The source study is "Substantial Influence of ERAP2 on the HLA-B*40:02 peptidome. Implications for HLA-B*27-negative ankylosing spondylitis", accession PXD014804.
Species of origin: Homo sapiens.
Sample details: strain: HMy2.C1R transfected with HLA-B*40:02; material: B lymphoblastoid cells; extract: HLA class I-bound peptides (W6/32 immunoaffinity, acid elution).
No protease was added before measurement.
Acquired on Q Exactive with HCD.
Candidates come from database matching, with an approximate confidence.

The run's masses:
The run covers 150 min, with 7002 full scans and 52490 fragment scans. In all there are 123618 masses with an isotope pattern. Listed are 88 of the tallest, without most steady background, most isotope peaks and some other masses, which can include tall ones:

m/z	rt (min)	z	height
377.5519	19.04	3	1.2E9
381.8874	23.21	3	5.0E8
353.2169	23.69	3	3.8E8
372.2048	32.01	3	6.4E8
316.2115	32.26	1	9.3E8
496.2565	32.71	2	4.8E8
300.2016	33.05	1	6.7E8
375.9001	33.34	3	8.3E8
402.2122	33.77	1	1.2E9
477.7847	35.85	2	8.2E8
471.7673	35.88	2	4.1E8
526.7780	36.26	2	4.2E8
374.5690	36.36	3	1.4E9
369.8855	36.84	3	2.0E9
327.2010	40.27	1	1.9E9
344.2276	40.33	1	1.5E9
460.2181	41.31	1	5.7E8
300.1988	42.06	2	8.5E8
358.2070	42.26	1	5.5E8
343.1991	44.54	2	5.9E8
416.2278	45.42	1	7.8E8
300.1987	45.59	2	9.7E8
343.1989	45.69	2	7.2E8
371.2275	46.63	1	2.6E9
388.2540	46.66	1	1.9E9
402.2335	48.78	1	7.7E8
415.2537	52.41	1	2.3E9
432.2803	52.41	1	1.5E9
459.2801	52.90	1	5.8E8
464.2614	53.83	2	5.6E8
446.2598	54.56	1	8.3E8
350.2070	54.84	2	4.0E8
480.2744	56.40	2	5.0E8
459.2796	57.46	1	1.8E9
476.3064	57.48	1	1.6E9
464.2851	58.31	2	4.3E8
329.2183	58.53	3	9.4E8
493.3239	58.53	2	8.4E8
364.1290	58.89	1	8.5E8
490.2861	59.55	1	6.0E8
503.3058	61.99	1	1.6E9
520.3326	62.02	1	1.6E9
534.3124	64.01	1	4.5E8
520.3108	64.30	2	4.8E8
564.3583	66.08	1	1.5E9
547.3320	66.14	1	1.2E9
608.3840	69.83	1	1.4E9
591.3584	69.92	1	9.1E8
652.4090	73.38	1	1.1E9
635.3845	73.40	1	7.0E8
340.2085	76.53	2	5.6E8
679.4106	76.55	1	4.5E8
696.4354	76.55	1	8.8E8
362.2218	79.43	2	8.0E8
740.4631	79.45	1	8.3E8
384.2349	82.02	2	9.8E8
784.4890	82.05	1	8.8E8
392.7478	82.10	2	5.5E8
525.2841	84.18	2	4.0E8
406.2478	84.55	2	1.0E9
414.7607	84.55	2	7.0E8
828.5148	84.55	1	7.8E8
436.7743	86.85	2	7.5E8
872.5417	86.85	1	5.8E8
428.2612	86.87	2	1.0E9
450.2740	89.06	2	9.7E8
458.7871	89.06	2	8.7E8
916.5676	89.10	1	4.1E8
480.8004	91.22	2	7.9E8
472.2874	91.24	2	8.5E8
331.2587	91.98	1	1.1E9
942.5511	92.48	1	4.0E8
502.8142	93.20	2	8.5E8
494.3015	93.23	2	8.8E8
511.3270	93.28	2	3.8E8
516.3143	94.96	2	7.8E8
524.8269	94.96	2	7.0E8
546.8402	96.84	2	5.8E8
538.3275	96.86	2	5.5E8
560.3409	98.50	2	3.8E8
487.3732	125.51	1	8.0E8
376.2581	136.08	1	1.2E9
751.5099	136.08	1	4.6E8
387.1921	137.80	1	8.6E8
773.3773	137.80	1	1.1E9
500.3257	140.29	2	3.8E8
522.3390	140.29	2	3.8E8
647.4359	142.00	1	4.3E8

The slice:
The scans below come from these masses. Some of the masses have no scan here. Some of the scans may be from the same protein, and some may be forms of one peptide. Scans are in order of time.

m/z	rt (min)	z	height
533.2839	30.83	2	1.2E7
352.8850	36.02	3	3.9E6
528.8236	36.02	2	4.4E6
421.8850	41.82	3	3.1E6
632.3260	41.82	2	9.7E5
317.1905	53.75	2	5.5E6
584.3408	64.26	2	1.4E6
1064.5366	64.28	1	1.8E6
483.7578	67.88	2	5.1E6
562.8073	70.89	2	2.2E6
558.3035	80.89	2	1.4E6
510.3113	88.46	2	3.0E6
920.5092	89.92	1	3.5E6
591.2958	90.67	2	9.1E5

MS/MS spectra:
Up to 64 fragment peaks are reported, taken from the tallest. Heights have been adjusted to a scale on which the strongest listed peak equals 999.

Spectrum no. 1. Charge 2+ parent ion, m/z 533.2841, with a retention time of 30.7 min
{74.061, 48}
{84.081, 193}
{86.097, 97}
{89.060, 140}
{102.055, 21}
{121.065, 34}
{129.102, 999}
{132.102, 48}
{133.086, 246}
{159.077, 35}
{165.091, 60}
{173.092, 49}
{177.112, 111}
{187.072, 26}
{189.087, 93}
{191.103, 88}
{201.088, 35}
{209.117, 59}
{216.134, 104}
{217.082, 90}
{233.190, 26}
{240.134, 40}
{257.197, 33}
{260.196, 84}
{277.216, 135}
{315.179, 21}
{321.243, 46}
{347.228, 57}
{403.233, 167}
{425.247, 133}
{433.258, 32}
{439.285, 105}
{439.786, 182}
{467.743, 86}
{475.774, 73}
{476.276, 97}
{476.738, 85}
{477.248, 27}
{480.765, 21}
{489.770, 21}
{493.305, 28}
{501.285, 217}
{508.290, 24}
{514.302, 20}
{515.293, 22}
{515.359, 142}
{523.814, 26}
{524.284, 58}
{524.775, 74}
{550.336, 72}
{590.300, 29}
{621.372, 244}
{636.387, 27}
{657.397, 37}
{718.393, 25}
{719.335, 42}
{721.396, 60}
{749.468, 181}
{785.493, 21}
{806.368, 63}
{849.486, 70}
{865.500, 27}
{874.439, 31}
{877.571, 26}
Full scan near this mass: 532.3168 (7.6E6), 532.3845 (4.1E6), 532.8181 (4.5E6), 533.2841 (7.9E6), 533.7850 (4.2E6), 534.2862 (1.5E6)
Ions assigned: 132.10 [y1 +L], 260.20 [y2 +K], 347.23 [y3 +S], 721.40 [y6 +NM(+15.99)I], 849.49 [y7 +K], 425.25 [y7²⁺], 489.77 [y8²⁺ +E], 217.08 [b2 +SE], 719.34 [b6], 806.37 [b7 +S], 467.74 [b8²⁺ +K], 657.40 [y6-CH4SO], 480.77 [y8-H2O²⁺], 189.09 [a2], 501.29 [prec-CH4SO²⁺], 524.28 [prec-H2O²⁺], 524.78 [prec-NH3²⁺], 84.08 [immonium K-NH3], 86.10 [immonium L/I], 102.06 [immonium E]
Call: SEKNM(+15.99)ISKL
How sure: confident
Protein: Cullin-3 (CUL3, Q13618)

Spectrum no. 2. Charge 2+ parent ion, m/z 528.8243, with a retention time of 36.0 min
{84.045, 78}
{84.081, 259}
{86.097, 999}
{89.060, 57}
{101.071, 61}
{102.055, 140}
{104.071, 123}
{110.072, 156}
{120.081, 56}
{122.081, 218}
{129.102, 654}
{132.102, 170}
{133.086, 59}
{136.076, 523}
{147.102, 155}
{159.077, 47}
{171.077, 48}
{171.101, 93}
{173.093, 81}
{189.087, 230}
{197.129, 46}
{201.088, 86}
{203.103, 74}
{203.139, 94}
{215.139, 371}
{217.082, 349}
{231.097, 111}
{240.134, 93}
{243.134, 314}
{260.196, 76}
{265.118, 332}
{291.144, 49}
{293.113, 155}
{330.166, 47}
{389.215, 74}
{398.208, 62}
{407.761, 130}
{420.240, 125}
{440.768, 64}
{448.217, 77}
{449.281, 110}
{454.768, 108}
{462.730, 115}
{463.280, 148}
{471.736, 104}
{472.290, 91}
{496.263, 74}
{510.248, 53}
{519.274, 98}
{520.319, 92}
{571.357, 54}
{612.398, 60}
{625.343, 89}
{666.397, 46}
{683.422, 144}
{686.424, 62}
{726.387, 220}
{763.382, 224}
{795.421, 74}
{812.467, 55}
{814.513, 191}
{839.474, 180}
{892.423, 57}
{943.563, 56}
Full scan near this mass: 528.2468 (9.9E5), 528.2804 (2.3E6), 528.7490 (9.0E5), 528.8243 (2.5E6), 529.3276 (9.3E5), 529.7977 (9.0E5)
Ions assigned: 132.10 [y1 +L], 203.14 [y2 +A], 686.42 [y6], 814.51 [y7 +K], 407.76 [y7²⁺], 943.56 [y8 +E], 472.29 [y8²⁺], 243.13 [b2 +LE], 612.40 [b5 +KKL], 463.28 [b8²⁺ +NQA], 454.77 [b8-NH3²⁺], 215.14 [a2], 520.32 [prec-NH3²⁺], 84.05 [immonium E-H2O], 84.08 [immonium K-NH3], 86.10 [immonium L/I], 101.07 [immonium Q], 102.06 [immonium E]
Call: LEKKLNQAL
How sure: confident
Protein: Ferritin light chain (FTL, P02792)

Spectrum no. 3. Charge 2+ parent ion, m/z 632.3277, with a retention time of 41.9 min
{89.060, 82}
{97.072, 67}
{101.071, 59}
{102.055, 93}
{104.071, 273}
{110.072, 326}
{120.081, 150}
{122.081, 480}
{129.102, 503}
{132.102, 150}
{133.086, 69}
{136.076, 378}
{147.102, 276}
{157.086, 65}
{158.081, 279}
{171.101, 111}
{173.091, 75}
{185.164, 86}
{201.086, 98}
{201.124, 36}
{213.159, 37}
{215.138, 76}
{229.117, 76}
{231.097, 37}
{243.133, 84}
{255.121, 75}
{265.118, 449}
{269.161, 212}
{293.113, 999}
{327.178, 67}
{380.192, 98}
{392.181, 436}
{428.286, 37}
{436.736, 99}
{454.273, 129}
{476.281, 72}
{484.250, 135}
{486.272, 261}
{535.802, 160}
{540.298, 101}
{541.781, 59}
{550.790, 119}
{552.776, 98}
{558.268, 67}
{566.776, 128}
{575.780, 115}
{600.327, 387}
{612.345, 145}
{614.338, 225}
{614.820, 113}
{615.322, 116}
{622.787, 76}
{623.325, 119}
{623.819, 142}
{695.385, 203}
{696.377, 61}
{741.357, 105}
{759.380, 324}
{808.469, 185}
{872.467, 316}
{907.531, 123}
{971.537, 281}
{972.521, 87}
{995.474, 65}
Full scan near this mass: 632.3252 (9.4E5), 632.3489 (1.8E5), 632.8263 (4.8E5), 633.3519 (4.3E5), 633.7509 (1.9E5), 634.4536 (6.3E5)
Ions assigned: 132.10 [y1 +L], 269.16 [y2 +H], 484.25 [y4 +SQ], 612.35 [y5 +K], 759.38 [y6 +M(+15.99)], 380.19 [y6²⁺], 872.47 [y7 +I], 436.74 [y7²⁺], 971.54 [y8 +V], 486.27 [y8²⁺], 550.79 [y9²⁺ +E], 293.11 [b2 +YE], 392.18 [b3 +V], 566.78 [b9²⁺], 695.39 [y6-CH4SO], 808.47 [y7-CH4SO], 907.53 [y8-CH4SO], 454.27 [y8-CH4SO²⁺], 541.78 [y9-H2O²⁺], 558.27 [b9-NH3²⁺], 265.12 [a2], 600.33 [prec-CH4SO²⁺], 623.33 [prec-H2O²⁺], 185.16 [internal VI-CO], 201.12 [internal EV-CO], 213.16 [internal VI], 229.12 [internal EV], 101.07 [immonium Q], 102.06 [immonium E], 110.07 [immonium H], 136.08 [immonium Y]
Call: YEVIM(+15.99)KSQHL
How sure: fairly confident
Protein: DNA-directed RNA polymerase I subunit RPA1 (POLR1A, O95602)

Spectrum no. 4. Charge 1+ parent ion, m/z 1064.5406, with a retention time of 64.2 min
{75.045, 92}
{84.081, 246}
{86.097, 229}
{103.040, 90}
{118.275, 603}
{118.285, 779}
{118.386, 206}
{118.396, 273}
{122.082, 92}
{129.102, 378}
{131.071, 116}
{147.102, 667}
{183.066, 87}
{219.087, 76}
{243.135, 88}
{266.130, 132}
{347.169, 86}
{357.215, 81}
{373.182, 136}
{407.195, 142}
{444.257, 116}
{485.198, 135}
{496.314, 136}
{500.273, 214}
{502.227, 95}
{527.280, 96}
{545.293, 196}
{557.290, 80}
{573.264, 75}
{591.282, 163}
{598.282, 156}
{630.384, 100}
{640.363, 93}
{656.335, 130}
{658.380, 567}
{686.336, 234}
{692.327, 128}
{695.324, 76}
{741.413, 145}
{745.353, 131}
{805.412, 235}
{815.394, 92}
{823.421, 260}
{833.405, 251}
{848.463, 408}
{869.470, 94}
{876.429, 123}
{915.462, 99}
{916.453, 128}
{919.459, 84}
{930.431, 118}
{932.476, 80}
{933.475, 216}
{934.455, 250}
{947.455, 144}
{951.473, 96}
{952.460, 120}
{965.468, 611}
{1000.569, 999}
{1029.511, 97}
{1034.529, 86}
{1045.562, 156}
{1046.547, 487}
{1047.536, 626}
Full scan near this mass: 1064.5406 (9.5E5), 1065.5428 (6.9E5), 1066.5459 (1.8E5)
Ions assigned: 848.46 [y7], 373.18 [b3 +SER], 502.23 [b4 +E], 876.43 [b7 +LFN], 947.46 [b8 +A], 485.20 [b4-NH3], 598.28 [b5-NH3], 745.35 [b6-NH3], 930.43 [b8-NH3], 919.46 [a8], 1046.55 [prec-H2O], 86.10 [immonium L/I]
Call: SERELFNAV
How sure: confident
Protein: Serine/threonine-protein kinase RIO3 (RIOK3, O14730)

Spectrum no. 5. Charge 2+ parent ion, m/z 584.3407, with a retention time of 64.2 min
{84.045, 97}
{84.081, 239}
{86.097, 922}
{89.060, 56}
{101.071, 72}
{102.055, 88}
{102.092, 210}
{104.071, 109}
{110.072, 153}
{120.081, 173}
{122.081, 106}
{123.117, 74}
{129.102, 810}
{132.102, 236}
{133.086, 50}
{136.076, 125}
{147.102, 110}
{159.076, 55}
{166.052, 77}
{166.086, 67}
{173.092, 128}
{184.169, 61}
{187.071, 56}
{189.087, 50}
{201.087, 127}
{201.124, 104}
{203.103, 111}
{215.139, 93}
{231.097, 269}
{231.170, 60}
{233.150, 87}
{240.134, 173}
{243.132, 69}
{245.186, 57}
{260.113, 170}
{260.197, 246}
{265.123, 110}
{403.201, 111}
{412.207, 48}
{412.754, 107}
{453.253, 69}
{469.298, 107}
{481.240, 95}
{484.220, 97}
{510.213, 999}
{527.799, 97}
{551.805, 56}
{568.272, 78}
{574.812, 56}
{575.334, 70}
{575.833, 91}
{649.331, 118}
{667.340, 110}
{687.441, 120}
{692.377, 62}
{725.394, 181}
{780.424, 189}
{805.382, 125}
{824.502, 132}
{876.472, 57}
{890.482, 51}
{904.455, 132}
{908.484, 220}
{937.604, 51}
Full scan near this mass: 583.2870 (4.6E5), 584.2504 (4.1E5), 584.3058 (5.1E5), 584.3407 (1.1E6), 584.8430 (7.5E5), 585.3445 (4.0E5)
Ions assigned: 132.10 [y1 +L], 260.20 [y2 +K], 687.44 [y6], 824.50 [y7 +H], 412.75 [y7²⁺], 469.30 [y8²⁺ +I], 231.10 [b2 +TE], 481.24 [b4 +IH], 568.27 [b5 +S], 667.34 [b6 +V], 780.42 [b7 +L], 908.48 [b8 +Q], 649.33 [b6-H2O], 203.10 [a2], 575.33 [prec-H2O²⁺], 575.83 [prec-NH3²⁺], 84.05 [immonium E-H2O], 84.08 [immonium K-NH3], 86.10 [immonium L/I], 101.07 [immonium Q], 102.06 [immonium E], 110.07 [immonium H]
Call: TEIHSVLQKL
How sure: confident
Protein: Endoribonuclease ZC3H12A (ZC3H12A, Q5D1E8)

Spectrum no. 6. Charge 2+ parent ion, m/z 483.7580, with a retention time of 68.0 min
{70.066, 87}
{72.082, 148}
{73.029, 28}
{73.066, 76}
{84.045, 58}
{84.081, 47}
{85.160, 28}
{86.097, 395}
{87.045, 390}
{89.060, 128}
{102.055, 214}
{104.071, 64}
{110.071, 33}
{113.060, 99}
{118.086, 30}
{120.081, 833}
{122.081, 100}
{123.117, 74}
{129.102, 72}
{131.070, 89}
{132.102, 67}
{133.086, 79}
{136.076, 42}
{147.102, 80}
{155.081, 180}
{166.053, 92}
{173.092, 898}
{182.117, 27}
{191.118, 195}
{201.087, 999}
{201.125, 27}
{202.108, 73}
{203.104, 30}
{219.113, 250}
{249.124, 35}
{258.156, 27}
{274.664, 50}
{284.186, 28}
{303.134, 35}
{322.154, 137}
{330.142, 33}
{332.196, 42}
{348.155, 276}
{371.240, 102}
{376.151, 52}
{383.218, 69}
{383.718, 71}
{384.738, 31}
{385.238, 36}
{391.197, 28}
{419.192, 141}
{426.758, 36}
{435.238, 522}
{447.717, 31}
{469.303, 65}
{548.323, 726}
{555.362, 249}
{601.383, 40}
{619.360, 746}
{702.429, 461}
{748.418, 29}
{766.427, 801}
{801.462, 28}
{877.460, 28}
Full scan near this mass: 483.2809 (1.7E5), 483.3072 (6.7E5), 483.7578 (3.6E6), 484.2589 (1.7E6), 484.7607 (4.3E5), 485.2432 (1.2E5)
Ions assigned: 166.05 [y1 +M(+15.99)], 322.15 [y2 +R], 435.24 [y3 +L], 548.32 [y4 +I], 274.66 [y4²⁺], 619.36 [y5 +A], 766.43 [y6 +F], 383.72 [y6²⁺], 201.09 [b2 +AE], 348.16 [b3 +F], 419.19 [b4 +A], 801.46 [b7 +ILR], 258.16 [y2-CH4SO], 371.24 [y3-CH4SO], 555.36 [y5-CH4SO], 702.43 [y6-CH4SO], 877.46 [y7-H2O], 330.14 [b3-H2O], 173.09 [a2], 391.20 [a4], 191.12 [internal FA-CO], 219.11 [internal FA], 332.20 [internal FAI], 84.05 [immonium E-H2O], 86.10 [immonium L/I], 102.06 [immonium E], 120.08 [immonium F]
Call: AEFAILRM(+15.99)
How sure: confident
Protein: U5 small nuclear ribonucleoprotein 200 kDa helicase (SNRNP200, O75643)

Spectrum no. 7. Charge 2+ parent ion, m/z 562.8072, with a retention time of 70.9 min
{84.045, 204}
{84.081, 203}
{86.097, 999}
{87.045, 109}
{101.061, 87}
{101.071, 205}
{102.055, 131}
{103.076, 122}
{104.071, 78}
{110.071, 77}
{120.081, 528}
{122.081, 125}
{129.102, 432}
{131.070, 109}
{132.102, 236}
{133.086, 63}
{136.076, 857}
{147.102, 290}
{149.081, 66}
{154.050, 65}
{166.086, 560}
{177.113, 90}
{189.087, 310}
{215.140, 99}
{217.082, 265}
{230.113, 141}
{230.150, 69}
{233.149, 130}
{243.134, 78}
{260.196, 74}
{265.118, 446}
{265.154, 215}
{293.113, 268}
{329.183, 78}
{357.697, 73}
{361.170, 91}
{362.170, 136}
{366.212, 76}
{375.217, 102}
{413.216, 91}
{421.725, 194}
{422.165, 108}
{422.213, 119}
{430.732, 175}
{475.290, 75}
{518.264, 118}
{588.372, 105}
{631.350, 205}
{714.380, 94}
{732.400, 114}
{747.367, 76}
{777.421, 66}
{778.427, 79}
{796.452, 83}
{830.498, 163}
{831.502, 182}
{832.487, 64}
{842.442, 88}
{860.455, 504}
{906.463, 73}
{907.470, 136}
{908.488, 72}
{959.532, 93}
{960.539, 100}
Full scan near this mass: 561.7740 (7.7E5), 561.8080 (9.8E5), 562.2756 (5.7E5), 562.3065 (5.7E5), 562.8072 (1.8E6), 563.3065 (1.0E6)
Ions assigned: 166.09 [y1 +F], 265.15 [y2 +V], 518.26 [b4], 631.35 [b5 +I], 732.40 [b6 +T], 860.46 [b7 +Q], 430.73 [b7²⁺], 959.53 [b8 +V], 831.50 [y7-NH3], 960.54 [y8-NH3], 714.38 [b6-H2O], 357.70 [b6-H2O²⁺], 796.45 [b7-CH4SO], 842.44 [b7-H2O], 421.73 [b7-H2O²⁺], 422.21 [b7-NH3²⁺], 329.18 [internal TQV], 84.05 [immonium E-H2O], 84.08 [immonium K-NH3], 86.10 [immonium L/I], 101.07 [immonium Q], 102.06 [immonium E], 120.08 [immonium F]
Call: M(+15.99)EKIITQVF
How sure: confident
Protein: TBC1 domain family member 4 (TBC1D4, O60343)

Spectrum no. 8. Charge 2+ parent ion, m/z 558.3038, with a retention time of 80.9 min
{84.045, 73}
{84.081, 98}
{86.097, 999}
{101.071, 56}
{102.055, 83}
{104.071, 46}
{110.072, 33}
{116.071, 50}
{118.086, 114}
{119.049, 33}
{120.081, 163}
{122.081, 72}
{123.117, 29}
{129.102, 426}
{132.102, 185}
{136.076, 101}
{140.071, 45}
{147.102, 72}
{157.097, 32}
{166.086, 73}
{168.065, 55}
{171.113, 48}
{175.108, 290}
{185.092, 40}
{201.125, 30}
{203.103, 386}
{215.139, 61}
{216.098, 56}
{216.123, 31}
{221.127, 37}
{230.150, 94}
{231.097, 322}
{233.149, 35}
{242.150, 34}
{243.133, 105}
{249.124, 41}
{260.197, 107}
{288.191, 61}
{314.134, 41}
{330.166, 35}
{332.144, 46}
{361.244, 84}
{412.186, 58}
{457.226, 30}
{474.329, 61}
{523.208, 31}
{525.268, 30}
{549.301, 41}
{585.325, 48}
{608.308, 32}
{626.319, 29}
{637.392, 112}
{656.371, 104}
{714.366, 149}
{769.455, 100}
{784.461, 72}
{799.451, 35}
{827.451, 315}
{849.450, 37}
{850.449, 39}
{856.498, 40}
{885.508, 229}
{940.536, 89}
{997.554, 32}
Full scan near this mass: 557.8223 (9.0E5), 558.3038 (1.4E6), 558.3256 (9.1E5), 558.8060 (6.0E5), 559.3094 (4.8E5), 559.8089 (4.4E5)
Ions assigned: 132.10 [y1 +L], 260.20 [y2 +K], 361.24 [y3 +T], 474.33 [y4 +L], 637.39 [y5 +Y], 784.46 [y6 +F], 885.51 [y7 +T], 231.10 [b2 +TE], 332.14 [b3 +T], 314.13 [b3-H2O], 203.10 [a2], 549.30 [prec-H2O²⁺], 215.14 [internal LT], 221.13 [internal TF-CO], 230.15 [internal TK], 249.12 [internal TF], 412.19 [internal TFY], 525.27 [internal TFYL], 84.05 [immonium E-H2O], 84.08 [immonium K-NH3], 86.10 [immonium L/I], 102.06 [immonium E], 120.08 [immonium F], 136.08 [immonium Y]
Call: TETFYLTKL
How sure: confident
Protein: Rho GTPase-activating protein 4 (ARHGAP4, P98171)

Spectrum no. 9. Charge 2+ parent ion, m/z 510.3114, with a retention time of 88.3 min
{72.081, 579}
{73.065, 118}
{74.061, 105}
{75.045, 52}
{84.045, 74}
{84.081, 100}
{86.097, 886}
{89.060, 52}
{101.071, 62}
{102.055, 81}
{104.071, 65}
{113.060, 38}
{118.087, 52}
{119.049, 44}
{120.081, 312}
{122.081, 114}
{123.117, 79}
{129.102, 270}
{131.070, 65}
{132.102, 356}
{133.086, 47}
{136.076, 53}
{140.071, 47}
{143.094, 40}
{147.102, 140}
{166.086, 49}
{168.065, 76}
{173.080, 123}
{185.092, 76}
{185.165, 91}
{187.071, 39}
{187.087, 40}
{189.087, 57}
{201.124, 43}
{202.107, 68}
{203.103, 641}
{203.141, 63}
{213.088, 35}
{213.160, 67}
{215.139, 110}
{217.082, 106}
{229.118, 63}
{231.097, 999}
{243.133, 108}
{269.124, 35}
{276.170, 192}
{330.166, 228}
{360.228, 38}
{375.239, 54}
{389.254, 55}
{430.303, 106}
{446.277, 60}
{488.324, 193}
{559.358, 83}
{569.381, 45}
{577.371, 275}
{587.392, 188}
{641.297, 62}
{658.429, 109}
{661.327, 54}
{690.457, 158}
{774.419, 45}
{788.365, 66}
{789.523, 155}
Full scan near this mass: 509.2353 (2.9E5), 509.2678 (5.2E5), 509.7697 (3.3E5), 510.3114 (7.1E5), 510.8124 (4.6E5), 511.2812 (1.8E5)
Ions assigned: 132.10 [y1 +L], 203.14 [y2 +A], 430.30 [y4 +KV], 577.37 [y5 +F], 690.46 [y6 +I], 789.52 [y7 +V], 231.10 [b2 +TE], 330.17 [b3 +V], 213.09 [b2-H2O], 74.06 [a1], 203.10 [a2], 185.17 [internal VI-CO], 201.12 [internal EV-CO], 213.16 [internal VI], 229.12 [internal EV], 276.17 [internal FK], 360.23 [internal VIF], 375.24 [internal FKV], 389.25 [internal IFK], 446.28 [internal FKVA], 488.32 [internal VIFK], 72.08 [immonium V], 84.05 [immonium E-H2O], 84.08 [immonium K-NH3], 86.10 [immonium L/I], 102.06 [immonium E], 120.08 [immonium F]
Call: TEVIFKVAL
How sure: confident
Protein: TBC1 domain family member 4 (TBC1D4, O60343) (or a close relative)

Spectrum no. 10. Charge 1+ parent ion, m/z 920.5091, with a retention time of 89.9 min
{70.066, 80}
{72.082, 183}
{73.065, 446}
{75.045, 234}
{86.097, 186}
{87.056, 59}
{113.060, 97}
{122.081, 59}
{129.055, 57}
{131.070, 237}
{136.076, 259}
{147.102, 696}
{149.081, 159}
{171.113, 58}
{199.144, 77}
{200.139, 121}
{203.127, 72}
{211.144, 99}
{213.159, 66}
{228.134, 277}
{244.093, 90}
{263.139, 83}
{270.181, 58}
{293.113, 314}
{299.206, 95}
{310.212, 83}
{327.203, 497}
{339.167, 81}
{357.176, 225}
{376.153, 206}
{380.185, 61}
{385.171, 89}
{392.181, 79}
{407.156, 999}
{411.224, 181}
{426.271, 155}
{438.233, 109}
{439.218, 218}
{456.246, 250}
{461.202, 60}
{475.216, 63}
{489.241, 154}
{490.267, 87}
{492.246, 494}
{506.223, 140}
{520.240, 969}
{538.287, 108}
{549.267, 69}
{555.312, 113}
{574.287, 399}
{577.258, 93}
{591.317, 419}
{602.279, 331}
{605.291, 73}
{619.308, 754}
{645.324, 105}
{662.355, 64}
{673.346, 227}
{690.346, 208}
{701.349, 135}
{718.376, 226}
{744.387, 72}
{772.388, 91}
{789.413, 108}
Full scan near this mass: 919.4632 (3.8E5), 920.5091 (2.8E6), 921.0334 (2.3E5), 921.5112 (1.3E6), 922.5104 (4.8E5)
Ions assigned: 293.11 [b2 +YE], 407.16 [b3 +N], 520.24 [b4 +L], 619.31 [b5 +V], 718.38 [b6 +V], 789.41 [b7 +A], 602.28 [b5-NH3], 701.35 [b6-NH3], 772.39 [b7-NH3], 492.25 [a4], 591.32 [a5], 270.18 [internal VVA], 327.20 [internal NLV], 339.17 [internal ENL-H2O], 357.18 [internal ENL], 426.27 [internal NLVV], 456.25 [internal ENLV], 72.08 [immonium V], 86.10 [immonium L/I], 87.06 [immonium N], 136.08 [immonium Y]
Call: YENLVVAL
How sure: fairly confident
Protein: Rho guanine nucleotide exchange factor 39 (ARHGEF39, Q8N4T4)

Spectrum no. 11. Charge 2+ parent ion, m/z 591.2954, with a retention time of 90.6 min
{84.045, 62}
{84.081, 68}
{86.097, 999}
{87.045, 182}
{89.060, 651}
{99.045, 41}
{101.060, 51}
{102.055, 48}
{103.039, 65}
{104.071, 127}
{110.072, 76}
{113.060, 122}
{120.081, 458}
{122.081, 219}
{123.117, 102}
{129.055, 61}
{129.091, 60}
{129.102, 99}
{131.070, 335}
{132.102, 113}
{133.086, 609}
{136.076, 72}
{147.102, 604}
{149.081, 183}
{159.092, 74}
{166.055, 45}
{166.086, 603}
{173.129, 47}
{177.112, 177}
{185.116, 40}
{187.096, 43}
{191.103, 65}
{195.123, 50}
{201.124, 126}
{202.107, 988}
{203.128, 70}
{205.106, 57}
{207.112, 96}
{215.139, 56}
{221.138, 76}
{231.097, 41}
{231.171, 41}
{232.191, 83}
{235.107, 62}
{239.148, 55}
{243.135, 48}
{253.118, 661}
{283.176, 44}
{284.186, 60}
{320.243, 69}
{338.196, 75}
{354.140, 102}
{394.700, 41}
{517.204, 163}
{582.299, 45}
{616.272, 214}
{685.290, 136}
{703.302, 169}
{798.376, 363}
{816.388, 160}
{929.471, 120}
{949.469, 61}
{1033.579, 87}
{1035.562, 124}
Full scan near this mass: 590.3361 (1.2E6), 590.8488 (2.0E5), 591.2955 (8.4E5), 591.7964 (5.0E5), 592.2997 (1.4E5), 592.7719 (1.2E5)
Ions assigned: 166.09 [y1 +F], 253.12 [y2 +S], 354.14 [b3 +SEH], 517.20 [b4 +Y], 616.27 [b5 +V], 703.30 [b6 +S], 816.39 [b7 +I], 929.47 [b8 +L], 235.11 [y2-H2O], 685.29 [b6-H2O], 798.38 [b7-H2O], 84.05 [immonium E-H2O], 86.10 [immonium L/I], 102.06 [immonium E], 110.07 [immonium H], 120.08 [immonium F], 136.08 [immonium Y]
Call: SEHYVSILSF
How sure: confident
Protein: 26S proteasome regulatory subunit 4 (PSMC1, P62191)

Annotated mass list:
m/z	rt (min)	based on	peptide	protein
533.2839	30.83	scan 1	SEKNM(+15.99)ISKL	CUL3
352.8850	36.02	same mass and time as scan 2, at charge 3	LEKKLNQAL	FTL
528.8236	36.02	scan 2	LEKKLNQAL	FTL
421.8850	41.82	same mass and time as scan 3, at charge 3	YEVIM(+15.99)KSQHL	POLR1A
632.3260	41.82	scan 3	YEVIM(+15.99)KSQHL	POLR1A
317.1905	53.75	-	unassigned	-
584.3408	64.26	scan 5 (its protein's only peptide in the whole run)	TEIHSVLQKL	ZC3H12A (rests on one peptide)
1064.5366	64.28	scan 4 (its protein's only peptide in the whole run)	SERELFNAV	RIOK3 (rests on one peptide)
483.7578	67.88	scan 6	AEFAILRM(+15.99)	SNRNP200
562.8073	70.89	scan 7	M(+15.99)EKIITQVF	TBC1D4
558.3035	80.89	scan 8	TETFYLTKL	ARHGAP4
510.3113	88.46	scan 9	TEVIFKVAL	TBC1D4 (or a close relative)
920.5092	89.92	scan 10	YENLVVAL	ARHGEF39
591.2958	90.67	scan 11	SEHYVSILSF	PSMC1

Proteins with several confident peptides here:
- Scans 7 and 9: 2 peptides of TBC1 domain family member 4 (TBC1D4, O60343). These scans cover residues 1113-1121 and 1156-1164 of its 1298 residues. 1 of the peptides could also come from a close relative.